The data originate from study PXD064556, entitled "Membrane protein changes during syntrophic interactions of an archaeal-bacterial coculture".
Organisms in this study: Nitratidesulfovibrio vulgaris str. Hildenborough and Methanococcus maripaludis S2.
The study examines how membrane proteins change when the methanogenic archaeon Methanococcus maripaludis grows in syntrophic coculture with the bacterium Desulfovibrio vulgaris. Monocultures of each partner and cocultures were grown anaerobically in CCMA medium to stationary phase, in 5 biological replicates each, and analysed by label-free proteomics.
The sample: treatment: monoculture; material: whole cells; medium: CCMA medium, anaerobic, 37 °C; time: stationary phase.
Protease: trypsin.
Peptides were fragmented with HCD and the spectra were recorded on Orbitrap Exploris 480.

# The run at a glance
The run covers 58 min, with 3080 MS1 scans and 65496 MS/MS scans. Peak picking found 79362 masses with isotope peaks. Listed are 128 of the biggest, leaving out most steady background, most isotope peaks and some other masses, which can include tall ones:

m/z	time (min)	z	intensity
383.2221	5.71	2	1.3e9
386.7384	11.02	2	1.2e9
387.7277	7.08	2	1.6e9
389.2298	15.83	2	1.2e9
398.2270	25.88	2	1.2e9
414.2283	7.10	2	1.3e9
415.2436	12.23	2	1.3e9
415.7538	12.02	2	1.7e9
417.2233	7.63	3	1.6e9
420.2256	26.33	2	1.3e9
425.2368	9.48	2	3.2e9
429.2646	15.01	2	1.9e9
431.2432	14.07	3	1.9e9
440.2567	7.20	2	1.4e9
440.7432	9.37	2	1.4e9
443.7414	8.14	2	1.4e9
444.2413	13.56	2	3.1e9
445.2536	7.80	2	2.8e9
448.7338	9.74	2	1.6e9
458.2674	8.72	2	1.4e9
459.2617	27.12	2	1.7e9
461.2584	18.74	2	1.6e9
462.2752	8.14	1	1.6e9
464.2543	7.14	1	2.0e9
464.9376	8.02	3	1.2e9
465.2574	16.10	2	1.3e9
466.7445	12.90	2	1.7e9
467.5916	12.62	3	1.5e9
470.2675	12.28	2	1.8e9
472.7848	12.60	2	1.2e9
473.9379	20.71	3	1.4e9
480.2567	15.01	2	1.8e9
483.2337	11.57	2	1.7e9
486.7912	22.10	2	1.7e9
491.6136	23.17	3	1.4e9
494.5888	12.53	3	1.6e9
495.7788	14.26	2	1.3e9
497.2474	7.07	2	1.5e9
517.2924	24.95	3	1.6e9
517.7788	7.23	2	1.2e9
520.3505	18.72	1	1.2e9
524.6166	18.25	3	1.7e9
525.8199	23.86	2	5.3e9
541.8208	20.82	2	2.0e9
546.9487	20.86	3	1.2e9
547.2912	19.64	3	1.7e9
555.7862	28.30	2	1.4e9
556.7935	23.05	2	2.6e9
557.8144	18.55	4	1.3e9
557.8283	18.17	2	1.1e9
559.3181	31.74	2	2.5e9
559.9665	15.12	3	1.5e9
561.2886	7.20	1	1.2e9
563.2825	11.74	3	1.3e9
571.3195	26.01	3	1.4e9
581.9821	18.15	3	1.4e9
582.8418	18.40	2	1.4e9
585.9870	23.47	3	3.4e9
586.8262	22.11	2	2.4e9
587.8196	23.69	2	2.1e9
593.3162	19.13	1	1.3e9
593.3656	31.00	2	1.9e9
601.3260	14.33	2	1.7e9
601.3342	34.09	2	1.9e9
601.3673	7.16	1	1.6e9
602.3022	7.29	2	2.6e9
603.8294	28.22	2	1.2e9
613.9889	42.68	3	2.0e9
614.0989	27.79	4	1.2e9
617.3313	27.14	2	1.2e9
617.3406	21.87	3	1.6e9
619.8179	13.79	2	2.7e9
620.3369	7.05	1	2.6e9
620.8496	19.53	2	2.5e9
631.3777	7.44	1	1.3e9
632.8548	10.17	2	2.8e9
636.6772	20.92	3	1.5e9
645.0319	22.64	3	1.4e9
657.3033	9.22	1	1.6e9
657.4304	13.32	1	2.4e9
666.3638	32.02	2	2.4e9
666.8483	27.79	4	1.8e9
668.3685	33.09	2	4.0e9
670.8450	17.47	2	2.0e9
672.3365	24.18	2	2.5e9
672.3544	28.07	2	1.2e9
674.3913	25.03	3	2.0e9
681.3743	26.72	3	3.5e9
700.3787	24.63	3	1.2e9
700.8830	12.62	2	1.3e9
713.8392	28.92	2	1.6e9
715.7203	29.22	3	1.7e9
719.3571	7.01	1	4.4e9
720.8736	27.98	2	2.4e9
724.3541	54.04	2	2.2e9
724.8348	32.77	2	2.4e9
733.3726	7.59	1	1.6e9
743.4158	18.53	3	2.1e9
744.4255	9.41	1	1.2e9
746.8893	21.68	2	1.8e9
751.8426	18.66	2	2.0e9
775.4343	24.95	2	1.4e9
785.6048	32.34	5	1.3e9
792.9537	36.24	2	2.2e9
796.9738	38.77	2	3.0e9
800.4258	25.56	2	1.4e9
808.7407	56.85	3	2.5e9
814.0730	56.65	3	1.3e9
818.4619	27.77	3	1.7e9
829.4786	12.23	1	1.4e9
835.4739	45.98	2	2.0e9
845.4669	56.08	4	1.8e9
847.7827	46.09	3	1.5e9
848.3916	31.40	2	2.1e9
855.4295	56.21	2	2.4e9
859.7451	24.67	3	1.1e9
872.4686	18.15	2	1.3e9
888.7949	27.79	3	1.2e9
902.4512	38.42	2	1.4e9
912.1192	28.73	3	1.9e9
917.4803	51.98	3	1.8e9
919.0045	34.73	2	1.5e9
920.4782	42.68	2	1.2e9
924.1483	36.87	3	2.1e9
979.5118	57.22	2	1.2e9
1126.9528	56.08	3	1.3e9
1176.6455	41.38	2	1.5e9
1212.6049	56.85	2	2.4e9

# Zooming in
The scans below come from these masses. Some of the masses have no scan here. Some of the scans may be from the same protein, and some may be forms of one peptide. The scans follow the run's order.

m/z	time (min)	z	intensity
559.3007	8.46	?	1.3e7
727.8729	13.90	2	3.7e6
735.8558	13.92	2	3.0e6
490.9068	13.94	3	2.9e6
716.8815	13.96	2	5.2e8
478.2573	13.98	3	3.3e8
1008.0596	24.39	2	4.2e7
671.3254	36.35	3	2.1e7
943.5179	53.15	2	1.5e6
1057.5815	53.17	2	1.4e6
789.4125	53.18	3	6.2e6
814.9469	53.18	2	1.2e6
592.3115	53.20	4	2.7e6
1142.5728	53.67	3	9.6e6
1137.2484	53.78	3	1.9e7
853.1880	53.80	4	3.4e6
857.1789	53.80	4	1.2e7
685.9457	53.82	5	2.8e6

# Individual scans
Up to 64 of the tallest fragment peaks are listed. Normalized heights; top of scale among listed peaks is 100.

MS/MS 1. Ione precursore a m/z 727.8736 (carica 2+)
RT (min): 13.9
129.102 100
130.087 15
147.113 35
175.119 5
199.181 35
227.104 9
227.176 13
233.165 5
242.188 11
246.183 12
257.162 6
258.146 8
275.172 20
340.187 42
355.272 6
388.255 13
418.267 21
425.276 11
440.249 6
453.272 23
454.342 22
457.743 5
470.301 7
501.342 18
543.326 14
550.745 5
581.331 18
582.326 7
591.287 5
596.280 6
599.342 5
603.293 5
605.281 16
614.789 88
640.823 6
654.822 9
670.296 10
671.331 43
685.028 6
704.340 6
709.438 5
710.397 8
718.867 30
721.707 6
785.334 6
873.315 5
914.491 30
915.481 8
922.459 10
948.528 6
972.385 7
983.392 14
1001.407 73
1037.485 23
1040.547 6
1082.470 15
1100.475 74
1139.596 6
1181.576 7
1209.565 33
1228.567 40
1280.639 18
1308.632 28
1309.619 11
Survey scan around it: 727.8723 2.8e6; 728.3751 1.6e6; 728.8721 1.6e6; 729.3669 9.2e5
Candidate: ILKVSEDDDTAVK and a sodium ion in place of a proton (+21.982 Da), position not fixed by the fragments
Conf.: 90%
Competing matches: none close
Source protein: Methyl-coenzyme M reductase subunit beta (mcrB, Q6LWZ9)
Peak identities: 129.102 y1-H2O | 130.087 y1-NH3 | 147.113 y1 | 199.181 a2 | 227.176 b2 | 242.188 internal LK | 246.183 y2 | 355.272 b3 | 418.267 y4 | 454.342 b4 | 550.745 y10++ | 596.280 b11-H2O++ | 605.281 b11++ | 614.789 y11++ | 654.822 b12++ | 671.331 y12++ | 718.867 precursor-H2O++ | 785.334 y7 | 922.459 b8 | 983.392 y9-H2O | 1001.407 y9 | 1037.485 b9 | 1082.470 y10-H2O | 1100.475 y10 | 1181.576 a11 | 1209.565 b11 | 1228.567 y11 | 1280.639 a12 | 1308.632 b12

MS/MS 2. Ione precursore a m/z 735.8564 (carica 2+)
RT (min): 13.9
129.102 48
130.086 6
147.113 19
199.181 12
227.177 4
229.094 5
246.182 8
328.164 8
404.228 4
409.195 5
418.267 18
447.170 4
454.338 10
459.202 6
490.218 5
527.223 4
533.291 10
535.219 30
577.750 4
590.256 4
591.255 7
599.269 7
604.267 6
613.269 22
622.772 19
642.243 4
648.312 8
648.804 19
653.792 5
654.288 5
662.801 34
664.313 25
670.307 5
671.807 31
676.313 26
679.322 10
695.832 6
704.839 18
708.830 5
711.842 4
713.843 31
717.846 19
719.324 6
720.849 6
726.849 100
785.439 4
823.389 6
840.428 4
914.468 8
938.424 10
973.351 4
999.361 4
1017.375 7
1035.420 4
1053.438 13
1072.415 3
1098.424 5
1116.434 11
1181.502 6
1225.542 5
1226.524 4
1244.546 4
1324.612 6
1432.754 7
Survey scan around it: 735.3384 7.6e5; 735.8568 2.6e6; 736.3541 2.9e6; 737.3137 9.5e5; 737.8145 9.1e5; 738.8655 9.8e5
Relative to scan 1, the neutral mass is about 15.97 Da heavier. Recurring here: scan 1's b2, b4, y1, y2 and y4. Shifted by that mass, divided by the ion's charge: that scan's b8 to 938.424, b9 to 1053.438, b11 to 1225.542, b11++ to 613.269, b12 to 1324.612.
Candidate: ILKVSEDDDTAVK, carrying a calcium ion in place of two protons (+37.947 Da) at an undetermined site
Conf.: 90%
Competing matches: none close
Source protein: Methyl-coenzyme M reductase subunit beta (mcrB, Q6LWZ9)
Peak identities: 129.102 y1-H2O | 130.086 y1-NH3 | 147.113 y1 | 199.181 a2 | 227.177 b2 | 246.182 y2 | 418.267 y4 | 454.338 b4 | 527.223 b9++ | 533.291 y5 | 577.750 b10++ | 604.267 b11-H2O++ | 613.269 b11++ | 622.772 y11++ | 648.312 y6 | 653.792 b12-H2O++ | 654.288 b12-NH3++ | 662.801 b12++ | 670.307 y12-H2O++ | 679.322 y12++ | 726.849 precursor-H2O++ | 823.389 b7 | 938.424 b8 | 999.361 y9-H2O | 1017.375 y9 | 1035.420 b9-H2O | 1053.438 b9 | 1098.424 y10-H2O | 1116.434 y10 | 1225.542 b11 | 1226.524 y11-H2O | 1244.546 y11 | 1324.612 b12

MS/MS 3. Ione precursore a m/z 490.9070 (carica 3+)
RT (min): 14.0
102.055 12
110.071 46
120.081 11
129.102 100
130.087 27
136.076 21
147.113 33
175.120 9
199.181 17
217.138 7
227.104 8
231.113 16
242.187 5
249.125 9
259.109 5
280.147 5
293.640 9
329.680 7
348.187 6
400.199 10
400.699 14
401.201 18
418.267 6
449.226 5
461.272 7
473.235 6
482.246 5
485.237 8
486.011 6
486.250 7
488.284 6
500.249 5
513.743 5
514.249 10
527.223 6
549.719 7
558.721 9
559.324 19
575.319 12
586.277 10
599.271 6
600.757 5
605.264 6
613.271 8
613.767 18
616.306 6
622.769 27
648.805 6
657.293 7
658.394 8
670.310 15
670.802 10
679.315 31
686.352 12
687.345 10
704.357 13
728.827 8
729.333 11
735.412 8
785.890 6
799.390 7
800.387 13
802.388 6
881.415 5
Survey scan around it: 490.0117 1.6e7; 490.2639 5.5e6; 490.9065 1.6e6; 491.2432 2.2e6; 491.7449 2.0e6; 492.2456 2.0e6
The same neutral mass as scan 2, in a different charge state and at about the same time. A modification may sit on another residue here, which would move the fragments between the two sites. The peaks in common include that scan's b9++, b11++, y1, y4, y11++ and y12++.
Candidate: ILKVSEDDDTAVK and a calcium ion in place of two protons (+37.947 Da), position not fixed by the fragments
Conf.: 90%
Competing matches: none close
Source protein: Methyl-coenzyme M reductase subunit beta (mcrB, Q6LWZ9)
Peak identities: 129.102 y1-H2O | 130.087 y1-NH3 | 147.113 y1 | 199.181 a2 | 418.267 y4 | 485.237 precursor-NH3+++ | 527.223 b9++ | 549.719 y10-H2O++ | 558.721 y10++ | 613.271 b11++ | 613.767 y11-H2O++ | 622.769 y11++ | 670.310 y12-H2O++ | 670.802 y12-NH3++ | 679.315 y12++

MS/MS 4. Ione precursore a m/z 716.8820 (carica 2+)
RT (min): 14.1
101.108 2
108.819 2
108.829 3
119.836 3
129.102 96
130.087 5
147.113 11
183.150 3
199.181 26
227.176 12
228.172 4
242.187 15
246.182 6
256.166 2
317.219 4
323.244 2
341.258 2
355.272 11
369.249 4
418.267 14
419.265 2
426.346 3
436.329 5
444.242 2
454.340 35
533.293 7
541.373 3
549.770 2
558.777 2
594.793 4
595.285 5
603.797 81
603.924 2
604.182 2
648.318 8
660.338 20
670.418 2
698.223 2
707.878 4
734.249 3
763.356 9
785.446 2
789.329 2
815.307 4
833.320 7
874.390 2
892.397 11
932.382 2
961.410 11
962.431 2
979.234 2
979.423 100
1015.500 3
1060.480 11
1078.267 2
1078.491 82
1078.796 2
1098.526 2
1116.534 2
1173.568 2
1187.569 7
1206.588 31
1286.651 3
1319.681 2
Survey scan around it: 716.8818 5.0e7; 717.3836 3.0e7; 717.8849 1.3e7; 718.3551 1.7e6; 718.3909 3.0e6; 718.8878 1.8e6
Against scan 1, this peptide measures about 21.98 Da lighter. Shared peaks include that scan's b2, b3, b4, y1, y2 and y4. Moved by the same mass: that scan's b9 to 1015.500, b12 to 1286.651, y7 to 763.356, y9 to 979.423, y10 to 1078.491.
Candidate: ILKVSEDDDTAVK
Conf.: 99%
Competing matches: none close
Source protein: Methyl-coenzyme M reductase subunit beta (mcrB, Q6LWZ9)
Peak identities: 101.108 immonium K | 129.102 y1-H2O | 130.087 y1-NH3 | 147.113 y1 | 199.181 a2 | 227.176 b2 | 228.172 y2-H2O | 242.187 internal LK | 246.182 y2 | 317.219 y3 | 341.258 internal LKV | 355.272 b3 | 418.267 y4 | 426.346 a4 | 436.329 b4-H2O | 454.340 b4 | 533.293 y5 | 541.373 b5 | 549.770 b10-H2O++ | 558.777 b10++ | 594.793 y11-H2O++ | 595.285 y11-NH3++ | 603.797 y11++ | 648.318 y6 | 660.338 y12++ | 670.418 b6 | 707.878 precursor-H2O++ | 763.356 y7 | 785.446 b7 | 874.390 y8-H2O | 892.397 y8 | 961.410 y9-H2O | 979.423 y9 | 1015.500 b9 | 1060.480 y10-H2O | 1078.491 y10 | 1098.526 b10-H2O | 1116.534 b10 | 1206.588 y11 | 1286.651 b12 | 1319.681 y12

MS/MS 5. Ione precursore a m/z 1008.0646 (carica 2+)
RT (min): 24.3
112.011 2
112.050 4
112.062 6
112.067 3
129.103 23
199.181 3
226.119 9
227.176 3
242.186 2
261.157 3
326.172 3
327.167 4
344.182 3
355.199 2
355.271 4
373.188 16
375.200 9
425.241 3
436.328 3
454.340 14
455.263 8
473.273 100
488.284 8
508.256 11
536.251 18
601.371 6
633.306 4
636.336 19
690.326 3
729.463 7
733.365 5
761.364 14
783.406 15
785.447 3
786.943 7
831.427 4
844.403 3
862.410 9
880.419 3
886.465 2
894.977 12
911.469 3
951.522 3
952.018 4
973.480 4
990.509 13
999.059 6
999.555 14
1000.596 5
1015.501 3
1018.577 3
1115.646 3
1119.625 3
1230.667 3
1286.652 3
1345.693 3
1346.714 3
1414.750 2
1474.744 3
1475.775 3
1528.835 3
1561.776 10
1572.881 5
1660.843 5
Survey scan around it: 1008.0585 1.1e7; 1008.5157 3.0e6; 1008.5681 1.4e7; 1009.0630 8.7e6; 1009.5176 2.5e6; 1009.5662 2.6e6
Candidate: ILKVSEDDDTAVKIINGGK
Conf.: 50%
Competing matches: ILKVSEDDDTAVKLINGGK 50%
The sequence fits with Ile and with Leu.
Source protein: Methyl-coenzyme M reductase subunit beta (mcrB, Q6LWZ9)
Peak identities (first sequence): 129.103 y1-H2O | 199.181 a2 | 227.176 b2 | 261.157 y3 | 355.271 b3 | 375.200 y4 | 436.328 b4-H2O | 454.340 b4 | 488.284 y5 | 508.256 b9++ | 601.371 y6 | 729.463 y7 | 785.447 b7 | 886.465 y17-NH3++ | 894.977 y17++ | 951.522 y18++ | 952.018 y18++ isotope | 999.059 precursor-H2O++ | 999.555 precursor-NH3++ | 1015.501 b9 | 1115.646 y11 | 1230.667 y12 | 1286.652 b12 | 1345.693 y13 | 1414.750 b13 | 1474.744 y14 | 1561.776 y15 | 1660.843 y16

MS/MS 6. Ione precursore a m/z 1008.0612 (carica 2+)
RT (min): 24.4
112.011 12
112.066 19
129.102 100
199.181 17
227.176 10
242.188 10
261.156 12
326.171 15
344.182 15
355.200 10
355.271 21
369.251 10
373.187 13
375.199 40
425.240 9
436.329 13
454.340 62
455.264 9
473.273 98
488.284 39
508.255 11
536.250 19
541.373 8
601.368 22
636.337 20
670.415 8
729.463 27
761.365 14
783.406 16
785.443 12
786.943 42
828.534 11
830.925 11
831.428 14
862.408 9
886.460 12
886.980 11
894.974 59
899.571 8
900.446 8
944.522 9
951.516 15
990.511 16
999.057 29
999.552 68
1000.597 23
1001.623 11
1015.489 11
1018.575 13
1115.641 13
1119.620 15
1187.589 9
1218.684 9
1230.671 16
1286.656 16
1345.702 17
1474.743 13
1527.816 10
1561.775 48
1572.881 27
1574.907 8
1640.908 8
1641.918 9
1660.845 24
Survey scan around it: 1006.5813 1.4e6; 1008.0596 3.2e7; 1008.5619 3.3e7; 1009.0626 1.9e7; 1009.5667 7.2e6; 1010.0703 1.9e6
Candidate: ILKVSEDDDTAVKIINGGK
Conf.: 50%
Competing matches: ILKVSEDDDTAVKLINGGK 50%
The sequence fits with Ile and with Leu.
Source protein: Methyl-coenzyme M reductase subunit beta (mcrB, Q6LWZ9)
Peak identities (first sequence): 129.102 y1-H2O | 199.181 a2 | 227.176 b2 | 242.188 internal LK | 261.156 y3 | 355.271 b3 | 375.199 y4 | 436.329 b4-H2O | 454.340 b4 | 488.284 y5 | 508.255 b9++ | 541.373 b5 | 601.368 y6 | 670.415 b6 | 729.463 y7 | 785.443 b7 | 828.534 y8 | 830.925 y16++ | 831.428 y16++ isotope | 886.460 y17-NH3++ | 894.974 y17++ | 899.571 y9 | 951.516 y18++ | 999.057 precursor-H2O++ | 999.552 precursor-NH3++ | 1015.489 b9 | 1115.641 y11 | 1187.589 b11 | 1230.671 y12 | 1286.656 b12 | 1345.702 y13 | 1474.743 y14 | 1561.775 y15 | 1640.908 b15 | 1641.918 b15 isotope | 1660.845 y16

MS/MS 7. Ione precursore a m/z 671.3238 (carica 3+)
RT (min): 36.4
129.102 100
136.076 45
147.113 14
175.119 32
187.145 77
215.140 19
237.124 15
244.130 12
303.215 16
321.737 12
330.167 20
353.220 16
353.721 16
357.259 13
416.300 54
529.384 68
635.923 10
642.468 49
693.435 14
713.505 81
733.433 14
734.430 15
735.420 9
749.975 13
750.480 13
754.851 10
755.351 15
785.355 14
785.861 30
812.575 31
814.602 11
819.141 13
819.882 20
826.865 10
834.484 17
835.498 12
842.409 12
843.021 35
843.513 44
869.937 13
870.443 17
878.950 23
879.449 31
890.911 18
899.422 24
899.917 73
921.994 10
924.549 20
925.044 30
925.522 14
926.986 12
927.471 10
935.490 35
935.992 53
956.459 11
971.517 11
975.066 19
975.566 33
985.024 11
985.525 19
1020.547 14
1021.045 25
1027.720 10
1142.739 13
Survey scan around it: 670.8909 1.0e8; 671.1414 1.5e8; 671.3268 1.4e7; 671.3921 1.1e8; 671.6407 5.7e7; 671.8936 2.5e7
Candidate: unidentified

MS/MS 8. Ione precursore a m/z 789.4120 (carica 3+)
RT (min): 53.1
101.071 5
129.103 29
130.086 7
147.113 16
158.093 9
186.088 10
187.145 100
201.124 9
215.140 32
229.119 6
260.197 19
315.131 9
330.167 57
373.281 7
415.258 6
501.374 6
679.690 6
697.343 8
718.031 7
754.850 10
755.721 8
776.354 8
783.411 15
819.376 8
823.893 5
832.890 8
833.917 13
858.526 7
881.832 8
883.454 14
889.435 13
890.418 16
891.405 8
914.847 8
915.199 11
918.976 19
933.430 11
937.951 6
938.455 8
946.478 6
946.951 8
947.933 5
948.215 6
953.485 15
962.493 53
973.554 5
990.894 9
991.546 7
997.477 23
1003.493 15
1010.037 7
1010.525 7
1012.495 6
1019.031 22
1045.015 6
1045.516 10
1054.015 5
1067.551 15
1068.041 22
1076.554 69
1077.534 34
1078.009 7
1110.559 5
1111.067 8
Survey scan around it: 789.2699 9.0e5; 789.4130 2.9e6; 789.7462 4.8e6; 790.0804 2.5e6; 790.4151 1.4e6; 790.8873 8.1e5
Candidate: TLDISAVSNAQAIADEVEKILK with a calcium ion in place of two protons (+37.947 Da); the site is not settled
Conf.: 90%
Competing matches: none close
Source protein: Methyl-coenzyme M reductase subunit beta (mcrB, Q6LWZ9)
Peak identities: 101.071 immonium Q | 129.103 y1-H2O | 130.086 y1-NH3 | 147.113 y1 | 158.093 internal NA-CO | 186.088 internal NA | 187.145 y3++ | 201.124 internal IS | 215.140 b2 | 229.119 internal LD | 260.197 y2 | 330.167 b3 | 373.281 y3 | 501.374 y4 | 679.690 y19+++ | 718.031 y20+++ | 783.411 precursor-H2O+++ | 833.917 y15++ | 858.526 y7 | 883.454 y16++ | 918.976 y17++ | 953.485 y18-H2O++ | 962.493 y18++ | 997.477 b19++ | 1010.037 y19-H2O++ | 1010.525 y19-NH3++ | 1019.031 y19++ | 1045.015 b20-H2O++ | 1045.516 b20-NH3++ | 1054.015 b20++ | 1067.551 y20-H2O++ | 1068.041 y20-NH3++ | 1076.554 y20++ | 1110.559 b21++ | 1111.067 b21++ isotope

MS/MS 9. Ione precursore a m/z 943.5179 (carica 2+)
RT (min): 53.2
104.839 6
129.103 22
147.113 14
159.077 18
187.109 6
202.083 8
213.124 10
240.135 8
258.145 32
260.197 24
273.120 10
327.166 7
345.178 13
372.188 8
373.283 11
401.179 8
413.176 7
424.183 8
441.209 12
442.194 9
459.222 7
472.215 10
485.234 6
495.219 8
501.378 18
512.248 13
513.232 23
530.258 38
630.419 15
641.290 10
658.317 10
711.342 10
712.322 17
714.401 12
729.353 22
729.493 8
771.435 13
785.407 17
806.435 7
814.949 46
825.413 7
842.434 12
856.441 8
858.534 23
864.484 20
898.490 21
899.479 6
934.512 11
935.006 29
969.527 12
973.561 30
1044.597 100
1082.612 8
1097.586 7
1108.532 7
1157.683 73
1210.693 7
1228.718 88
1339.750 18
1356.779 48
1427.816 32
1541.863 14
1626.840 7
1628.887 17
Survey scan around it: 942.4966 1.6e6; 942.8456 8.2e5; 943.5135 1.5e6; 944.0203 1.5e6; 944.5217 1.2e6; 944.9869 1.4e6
Compared with scan 8, the neutral mass is about 480.19 Da lighter. The peaks in common include that scan's y1, y2, y3, y4 and y7.
Candidate: SAVSNAQAIADEVEKILK
Conf.: 99%
Competing matches: none close
Source protein: Methyl-coenzyme M reductase subunit beta (mcrB, Q6LWZ9)
Peak identities: 129.103 y1-H2O | 147.113 y1 | 159.077 b2 | 187.109 internal VS | 202.083 internal SN | 240.135 b3-H2O | 258.145 b3 | 260.197 y2 | 273.120 internal SNA | 327.166 b4-H2O | 345.178 b4 | 372.188 internal AVSN | 373.283 y3 | 401.179 internal SNAQ | 441.209 b5-H2O | 442.194 b5-NH3 | 459.222 b5 | 501.378 y4 | 512.248 b6-H2O | 513.232 b6-NH3 | 530.258 b6 | 630.419 y5 | 641.290 b7-NH3 | 658.317 b7 | 711.342 b8-H2O | 712.322 b8-NH3 | 729.353 b8 | 729.493 y6 | 771.435 y14++ | 806.435 y15-NH3++ | 814.949 y15++ | 825.413 b9-NH3 | 842.434 b9 | 858.534 y7 | 864.484 y16++ | 934.512 precursor-H2O++ | 935.006 precursor-NH3++ | 973.561 y8 | 1044.597 y9 | 1157.683 y10 | 1228.718 y11 | 1339.750 y12-NH3 | 1356.779 y12 | 1427.816 y13 | 1541.863 y14 | 1626.840 b16 | 1628.887 y15

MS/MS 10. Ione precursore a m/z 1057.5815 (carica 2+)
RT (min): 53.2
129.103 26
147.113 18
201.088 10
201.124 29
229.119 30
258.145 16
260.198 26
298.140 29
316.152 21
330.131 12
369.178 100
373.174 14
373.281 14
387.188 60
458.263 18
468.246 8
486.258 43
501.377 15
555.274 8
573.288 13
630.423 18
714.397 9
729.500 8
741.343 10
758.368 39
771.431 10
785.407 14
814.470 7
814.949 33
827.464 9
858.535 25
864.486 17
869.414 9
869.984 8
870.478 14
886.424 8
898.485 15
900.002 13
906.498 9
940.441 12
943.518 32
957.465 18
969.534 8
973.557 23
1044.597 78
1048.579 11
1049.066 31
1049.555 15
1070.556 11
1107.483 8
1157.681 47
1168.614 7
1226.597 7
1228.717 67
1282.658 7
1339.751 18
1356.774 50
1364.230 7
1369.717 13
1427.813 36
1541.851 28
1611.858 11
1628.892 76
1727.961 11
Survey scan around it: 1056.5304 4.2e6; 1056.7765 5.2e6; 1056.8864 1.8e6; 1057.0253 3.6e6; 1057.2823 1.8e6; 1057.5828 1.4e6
Against scan 9, the neutral mass is about 228.13 Da heavier. Recurring here: that scan's y11, y12, y13, y14, y14++, y15, y15++ and y16++. Moved by the same mass: scan 9's b6 to 758.368 (b8 here), b7 to 886.424 (b9 here), b8 to 957.465 (b10 here), b9 to 1070.556 (b11 here).
Candidate: DISAVSNAQAIADEVEKILK
Conf.: 99%
Competing matches: none close
Source protein: Methyl-coenzyme M reductase subunit beta (mcrB, Q6LWZ9)
Peak identities: 129.103 y1-H2O | 147.113 y1 | 201.124 a2 | 229.119 b2 | 258.145 internal EK | 260.198 y2 | 298.140 b3-H2O | 316.152 b3 | 369.178 b4-H2O | 373.281 y3 | 387.188 b4 | 458.263 a5 | 468.246 b5-H2O | 486.258 b5 | 501.377 y4 | 555.274 b6-H2O | 573.288 b6 | 630.423 y5 | 741.343 b8-NH3 | 758.368 b8 | 771.431 y14++ | 814.949 y15++ | 858.535 y7 | 864.486 y16++ | 886.424 b9 | 900.002 y17++ | 940.441 b10-NH3 | 943.518 y18++ | 957.465 b10 | 973.557 y8 | 1044.597 y9 | 1049.066 precursor-NH3++ | 1070.556 b11 | 1157.681 y10 | 1228.717 y11 | 1339.751 y12-NH3 | 1356.774 y12 | 1427.813 y13 | 1541.851 y14 | 1611.858 y15-NH3 | 1628.892 y15 | 1727.961 y16

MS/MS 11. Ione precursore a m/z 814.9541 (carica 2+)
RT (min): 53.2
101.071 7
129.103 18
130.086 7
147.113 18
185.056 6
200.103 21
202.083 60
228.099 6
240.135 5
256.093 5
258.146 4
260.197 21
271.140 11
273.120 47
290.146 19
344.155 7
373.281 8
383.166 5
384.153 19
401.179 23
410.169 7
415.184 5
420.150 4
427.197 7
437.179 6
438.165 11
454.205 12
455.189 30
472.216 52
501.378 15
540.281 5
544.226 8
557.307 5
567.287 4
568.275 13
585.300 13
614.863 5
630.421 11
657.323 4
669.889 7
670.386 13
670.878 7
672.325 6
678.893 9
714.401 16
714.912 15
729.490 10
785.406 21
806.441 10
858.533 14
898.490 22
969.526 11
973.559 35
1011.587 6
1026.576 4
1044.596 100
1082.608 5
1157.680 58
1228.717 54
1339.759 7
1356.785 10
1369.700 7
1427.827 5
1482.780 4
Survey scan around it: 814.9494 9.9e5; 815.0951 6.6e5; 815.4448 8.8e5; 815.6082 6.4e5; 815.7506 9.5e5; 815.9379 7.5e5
Compared with scan 9, this peptide measures about 257.13 Da lighter. Recurring here: that scan's y6, y7, y8, y9, y10, y11, y12 and y13. Moved by the same mass: scan 9's b7 to 401.179 (b4 here), b8 to 472.216 (b5 here), b9 to 585.300 (b6 here), b16 to 1369.700 (b13 here).
Candidate: SNAQAIADEVEKILK
Conf.: 99%
Competing matches: none close
Source protein: Methyl-coenzyme M reductase subunit beta (mcrB, Q6LWZ9)
Peak identities: 101.071 immonium Q | 129.103 y1-H2O | 130.086 y1-NH3 | 147.113 y1 | 185.056 b2-NH3 | 200.103 internal AQ | 202.083 b2 | 240.135 internal EK-H2O | 256.093 b3-NH3 | 258.146 internal EK | 260.197 y2 | 271.140 internal AQA | 273.120 b3 | 373.281 y3 | 383.166 b4-H2O | 384.153 b4-NH3 | 401.179 b4 | 415.184 internal ADEV | 454.205 b5-H2O | 455.189 b5-NH3 | 472.216 b5 | 501.378 y4 | 557.307 a6 | 567.287 b6-H2O | 568.275 b6-NH3 | 585.300 b6 | 614.863 y11++ | 630.421 y5 | 669.889 y12-H2O++ | 678.893 y12++ | 729.490 y6 | 806.441 precursor-NH3++ | 858.533 y7 | 973.559 y8 | 1026.576 y9-H2O | 1044.596 y9 | 1157.680 y10 | 1228.717 y11 | 1339.759 y12-NH3 | 1356.785 y12 | 1369.700 b13 | 1427.827 y13 | 1482.780 b14

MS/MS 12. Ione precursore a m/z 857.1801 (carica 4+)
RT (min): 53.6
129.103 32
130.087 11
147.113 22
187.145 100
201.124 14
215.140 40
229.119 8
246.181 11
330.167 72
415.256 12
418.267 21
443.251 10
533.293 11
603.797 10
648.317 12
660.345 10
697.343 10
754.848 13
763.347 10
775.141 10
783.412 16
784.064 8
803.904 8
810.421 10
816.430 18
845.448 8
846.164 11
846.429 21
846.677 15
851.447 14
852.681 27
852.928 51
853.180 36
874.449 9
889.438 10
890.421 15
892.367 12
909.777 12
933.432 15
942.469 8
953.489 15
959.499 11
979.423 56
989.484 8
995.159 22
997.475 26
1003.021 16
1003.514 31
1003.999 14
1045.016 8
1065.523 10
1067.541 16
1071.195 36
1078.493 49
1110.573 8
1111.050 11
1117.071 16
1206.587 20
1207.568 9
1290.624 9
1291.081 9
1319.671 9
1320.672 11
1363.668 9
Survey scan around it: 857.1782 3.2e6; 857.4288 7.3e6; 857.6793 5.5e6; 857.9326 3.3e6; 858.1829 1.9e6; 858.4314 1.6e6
Compared with scan 8, this peptide measures about 1059.48 Da heavier. Recurring here: that scan's b2, b3, b19++ and y1. Shifted by that mass, divided by the ion's charge: scan 8's y2 to 1319.671 (y12 here), y15++ to 1363.668 (y25++ here), y20+++ to 1071.195 (y30+++ here).
Candidate: TLDISAVSNAQAIADEVEKILKVSEDDDTAVK with a calcium ion in place of two protons (+37.947 Da); the site is not settled
Conf.: 90%
Competing matches: none close
Source protein: Methyl-coenzyme M reductase subunit beta (mcrB, Q6LWZ9)
Peak identities: 129.103 y1-H2O | 130.087 y1-NH3 | 147.113 y1 | 187.145 a2 | 201.124 y4-NH3++ | 215.140 b2 | 229.119 internal LD | 246.181 y2 | 330.167 b3 | 415.256 a4 | 418.267 y4 | 443.251 b4 | 533.293 y5 | 603.797 y11++ | 648.317 y6 | 660.345 y12++ | 763.347 y7 | 783.412 b22+++ | 816.430 b23+++ | 845.448 y15++ | 852.681 precursor-H2O++++ | 852.928 precursor-NH3++++ | 853.180 precursor-NH3++++ isotope | 942.469 y26+++ | 959.499 y17++ | 979.423 y9 | 995.159 y28+++ | 997.475 b19++ | 1045.016 b20-H2O++ | 1071.195 y30+++ | 1078.493 y10 | 1206.587 y11 | 1319.671 y12 | 1320.672 y12 isotope | 1363.668 y25++

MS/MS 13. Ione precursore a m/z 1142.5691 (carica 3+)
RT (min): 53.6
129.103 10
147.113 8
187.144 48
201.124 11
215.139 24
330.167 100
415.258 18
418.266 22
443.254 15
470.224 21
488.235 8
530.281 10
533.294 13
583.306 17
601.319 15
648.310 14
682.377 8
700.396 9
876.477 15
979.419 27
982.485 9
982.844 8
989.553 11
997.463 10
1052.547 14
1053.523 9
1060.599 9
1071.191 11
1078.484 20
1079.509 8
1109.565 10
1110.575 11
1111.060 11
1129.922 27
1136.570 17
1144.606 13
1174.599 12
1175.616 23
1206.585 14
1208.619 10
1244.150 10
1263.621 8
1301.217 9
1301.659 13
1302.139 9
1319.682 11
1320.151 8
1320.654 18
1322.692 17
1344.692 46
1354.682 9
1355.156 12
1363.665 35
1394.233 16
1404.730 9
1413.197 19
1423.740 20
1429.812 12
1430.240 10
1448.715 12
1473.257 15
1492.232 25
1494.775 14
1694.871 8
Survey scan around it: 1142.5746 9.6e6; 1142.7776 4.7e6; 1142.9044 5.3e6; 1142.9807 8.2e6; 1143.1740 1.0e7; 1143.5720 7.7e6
The same neutral mass and time as scan 12, whose y5, y6, y9, y10, y11, y12, y25++ and y30+++ are here too. So this is probably the same peptide, though this scan can't settle it alone.
Candidate: unknown

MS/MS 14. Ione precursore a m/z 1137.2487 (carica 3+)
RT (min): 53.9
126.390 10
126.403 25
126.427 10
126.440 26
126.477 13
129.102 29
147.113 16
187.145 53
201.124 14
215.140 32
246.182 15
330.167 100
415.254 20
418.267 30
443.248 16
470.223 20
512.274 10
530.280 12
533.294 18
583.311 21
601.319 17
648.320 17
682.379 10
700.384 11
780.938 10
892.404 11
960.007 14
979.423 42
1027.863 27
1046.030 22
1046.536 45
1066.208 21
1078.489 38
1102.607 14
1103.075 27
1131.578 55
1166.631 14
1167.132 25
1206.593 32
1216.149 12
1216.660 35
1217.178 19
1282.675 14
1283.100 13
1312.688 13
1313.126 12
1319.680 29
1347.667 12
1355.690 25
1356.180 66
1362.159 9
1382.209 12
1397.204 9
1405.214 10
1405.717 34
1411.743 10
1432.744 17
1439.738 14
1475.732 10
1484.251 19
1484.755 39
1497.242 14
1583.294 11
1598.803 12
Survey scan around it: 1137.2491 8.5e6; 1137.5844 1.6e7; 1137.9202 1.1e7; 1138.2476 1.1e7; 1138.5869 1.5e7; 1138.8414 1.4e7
Relative to scan 1, this peptide measures about 1954.99 Da heavier. Shared peaks include that scan's y1, y2 and y4.
Candidate: TLDISAVSNAQAIADEVEKILKVSEDDDTAVK, carrying a sodium ion in place of a proton (+21.982 Da) at an undetermined site
Conf.: 90%
Competing matches: none close
Source protein: Methyl-coenzyme M reductase subunit beta (mcrB, Q6LWZ9)
Peak identities: 129.102 y1-H2O | 147.113 y1 | 187.145 a2 | 201.124 y4-NH3++ | 215.140 b2 | 246.182 y2 | 330.167 b3 | 415.254 a4 | 418.267 y4 | 443.248 b4 | 512.274 b5-H2O | 530.280 b5 | 533.294 y5 | 583.311 b6-H2O | 601.319 b6 | 648.320 y6 | 682.379 b7-H2O | 700.384 b7 | 780.938 y14++ | 892.404 y8 | 979.423 y9 | 1046.030 b20++ | 1046.536 b20++ isotope | 1078.489 y10 | 1131.578 precursor-NH3+++ | 1166.631 b22++ | 1167.132 b22++ isotope | 1206.593 y11 | 1216.149 b23++ | 1319.680 y12 | 1355.690 b14 | 1405.214 y26++ | 1432.744 y13 | 1475.732 y28-NH3++ | 1484.251 y28++ | 1484.755 y28++ isotope

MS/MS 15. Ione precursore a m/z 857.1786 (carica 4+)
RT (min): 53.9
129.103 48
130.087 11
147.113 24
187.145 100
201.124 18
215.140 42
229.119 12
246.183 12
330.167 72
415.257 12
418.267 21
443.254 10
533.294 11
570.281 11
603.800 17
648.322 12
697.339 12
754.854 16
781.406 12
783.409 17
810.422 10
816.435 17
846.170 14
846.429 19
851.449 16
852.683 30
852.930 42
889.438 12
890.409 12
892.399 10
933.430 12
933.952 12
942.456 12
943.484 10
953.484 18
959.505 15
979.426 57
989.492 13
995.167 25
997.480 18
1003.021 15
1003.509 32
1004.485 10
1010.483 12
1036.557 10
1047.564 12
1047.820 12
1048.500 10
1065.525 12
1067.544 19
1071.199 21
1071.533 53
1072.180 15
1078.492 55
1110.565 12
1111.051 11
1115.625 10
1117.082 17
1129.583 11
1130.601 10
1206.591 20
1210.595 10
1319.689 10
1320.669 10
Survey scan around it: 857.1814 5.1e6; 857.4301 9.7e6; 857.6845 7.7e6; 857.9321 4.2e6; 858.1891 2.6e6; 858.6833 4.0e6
The same precursor as scan 12 and at about the same time. A modification may sit on another residue here, which would move the fragments between the two sites. Shared peaks include scan 12's y6, y9, y10, y11, y11++, y17++, y28+++ and y30+++.
Candidate: TLDISAVSNAQAIADEVEKILKVSEDDDTAVK + a potassium ion in place of a proton (+37.956 Da) (site open)
Conf.: 90%
Competing matches: none close
Source protein: Methyl-coenzyme M reductase subunit beta (mcrB, Q6LWZ9)
Peak identities: 129.103 y1-H2O | 130.087 y1-NH3 | 147.113 y1 | 187.145 a2 | 201.124 y4-NH3++ | 215.140 b2 | 229.119 internal LD | 246.183 y2 | 330.167 b3 | 415.257 a4 | 418.267 y4 | 443.254 b4 | 533.294 y5 | 603.800 y11++ | 648.322 y6 | 783.409 b22+++ | 816.435 b23+++ | 852.683 precursor-H2O++++ | 852.930 precursor-NH3++++ | 892.399 y8 | 959.505 y17++ | 979.426 y9 | 995.167 y28+++ | 997.480 b19++ | 1071.199 y30+++ | 1071.533 y30+++ isotope | 1078.492 y10 | 1110.565 b21++ | 1206.591 y11

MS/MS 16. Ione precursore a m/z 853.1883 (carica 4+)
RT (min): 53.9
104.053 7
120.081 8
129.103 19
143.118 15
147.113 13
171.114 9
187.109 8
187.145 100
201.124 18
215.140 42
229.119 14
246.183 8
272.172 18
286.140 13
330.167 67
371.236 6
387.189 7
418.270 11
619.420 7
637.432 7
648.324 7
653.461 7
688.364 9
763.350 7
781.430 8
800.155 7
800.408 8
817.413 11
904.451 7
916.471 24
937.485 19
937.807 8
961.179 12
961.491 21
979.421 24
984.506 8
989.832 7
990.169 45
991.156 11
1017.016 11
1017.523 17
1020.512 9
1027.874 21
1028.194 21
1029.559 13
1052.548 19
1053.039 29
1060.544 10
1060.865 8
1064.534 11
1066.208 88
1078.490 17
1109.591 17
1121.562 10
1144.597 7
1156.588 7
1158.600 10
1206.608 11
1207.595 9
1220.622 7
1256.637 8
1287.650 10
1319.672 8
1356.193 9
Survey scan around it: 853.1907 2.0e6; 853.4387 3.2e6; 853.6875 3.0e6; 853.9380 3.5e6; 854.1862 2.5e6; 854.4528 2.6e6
Candidate: no confident match

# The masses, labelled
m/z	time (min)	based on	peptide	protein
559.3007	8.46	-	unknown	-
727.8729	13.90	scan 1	ILKVSEDDDTAVK with a sodium ion in place of a proton (+21.982 Da); the site is not settled	mcrB
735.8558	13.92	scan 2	ILKVSEDDDTAVK with a calcium ion in place of two protons (+37.947 Da) (unlocalised)	mcrB
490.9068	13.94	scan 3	ILKVSEDDDTAVK, carrying a calcium ion in place of two protons (+37.947 Da) at an undetermined site	mcrB
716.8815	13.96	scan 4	ILKVSEDDDTAVK	mcrB
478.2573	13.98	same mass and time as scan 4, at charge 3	ILKVSEDDDTAVK	mcrB
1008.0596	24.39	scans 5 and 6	ILKVSEDDDTAVKIINGGK (I or L uncertain)	mcrB
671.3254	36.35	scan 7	unknown	-
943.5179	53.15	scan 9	SAVSNAQAIADEVEKILK	mcrB
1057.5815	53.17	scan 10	DISAVSNAQAIADEVEKILK	mcrB
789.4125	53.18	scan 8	TLDISAVSNAQAIADEVEKILK and a calcium ion in place of two protons (+37.947 Da), position not fixed by the fragments	mcrB
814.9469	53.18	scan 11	SNAQAIADEVEKILK	mcrB
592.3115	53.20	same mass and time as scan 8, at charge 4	TLDISAVSNAQAIADEVEKILK and a calcium ion in place of two protons (+37.947 Da), position not fixed by the fragments	mcrB
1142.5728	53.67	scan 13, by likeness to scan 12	TLDISAVSNAQAIADEVEKILKVSEDDDTAVK + a calcium ion in place of two protons (+37.947 Da) (site open)	mcrB
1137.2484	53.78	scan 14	TLDISAVSNAQAIADEVEKILKVSEDDDTAVK plus a sodium ion in place of a proton (+21.982 Da), site not determined	mcrB
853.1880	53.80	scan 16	unknown	-
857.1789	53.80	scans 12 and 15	TLDISAVSNAQAIADEVEKILKVSEDDDTAVK + a calcium ion in place of two protons (+37.947 Da) (site open)	mcrB
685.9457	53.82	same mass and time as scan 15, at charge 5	TLDISAVSNAQAIADEVEKILKVSEDDDTAVK + a potassium ion in place of a proton (+37.956 Da) (site open)	mcrB

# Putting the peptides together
- Scans 1, 2, 3, 4, 5, 6, 8, 9, 10, 11, 12, 14 and 15: 7 peptides of Methyl-coenzyme M reductase subunit beta (mcrB, Q6LWZ9). These scans cover residues 73-110 of its 443 residues.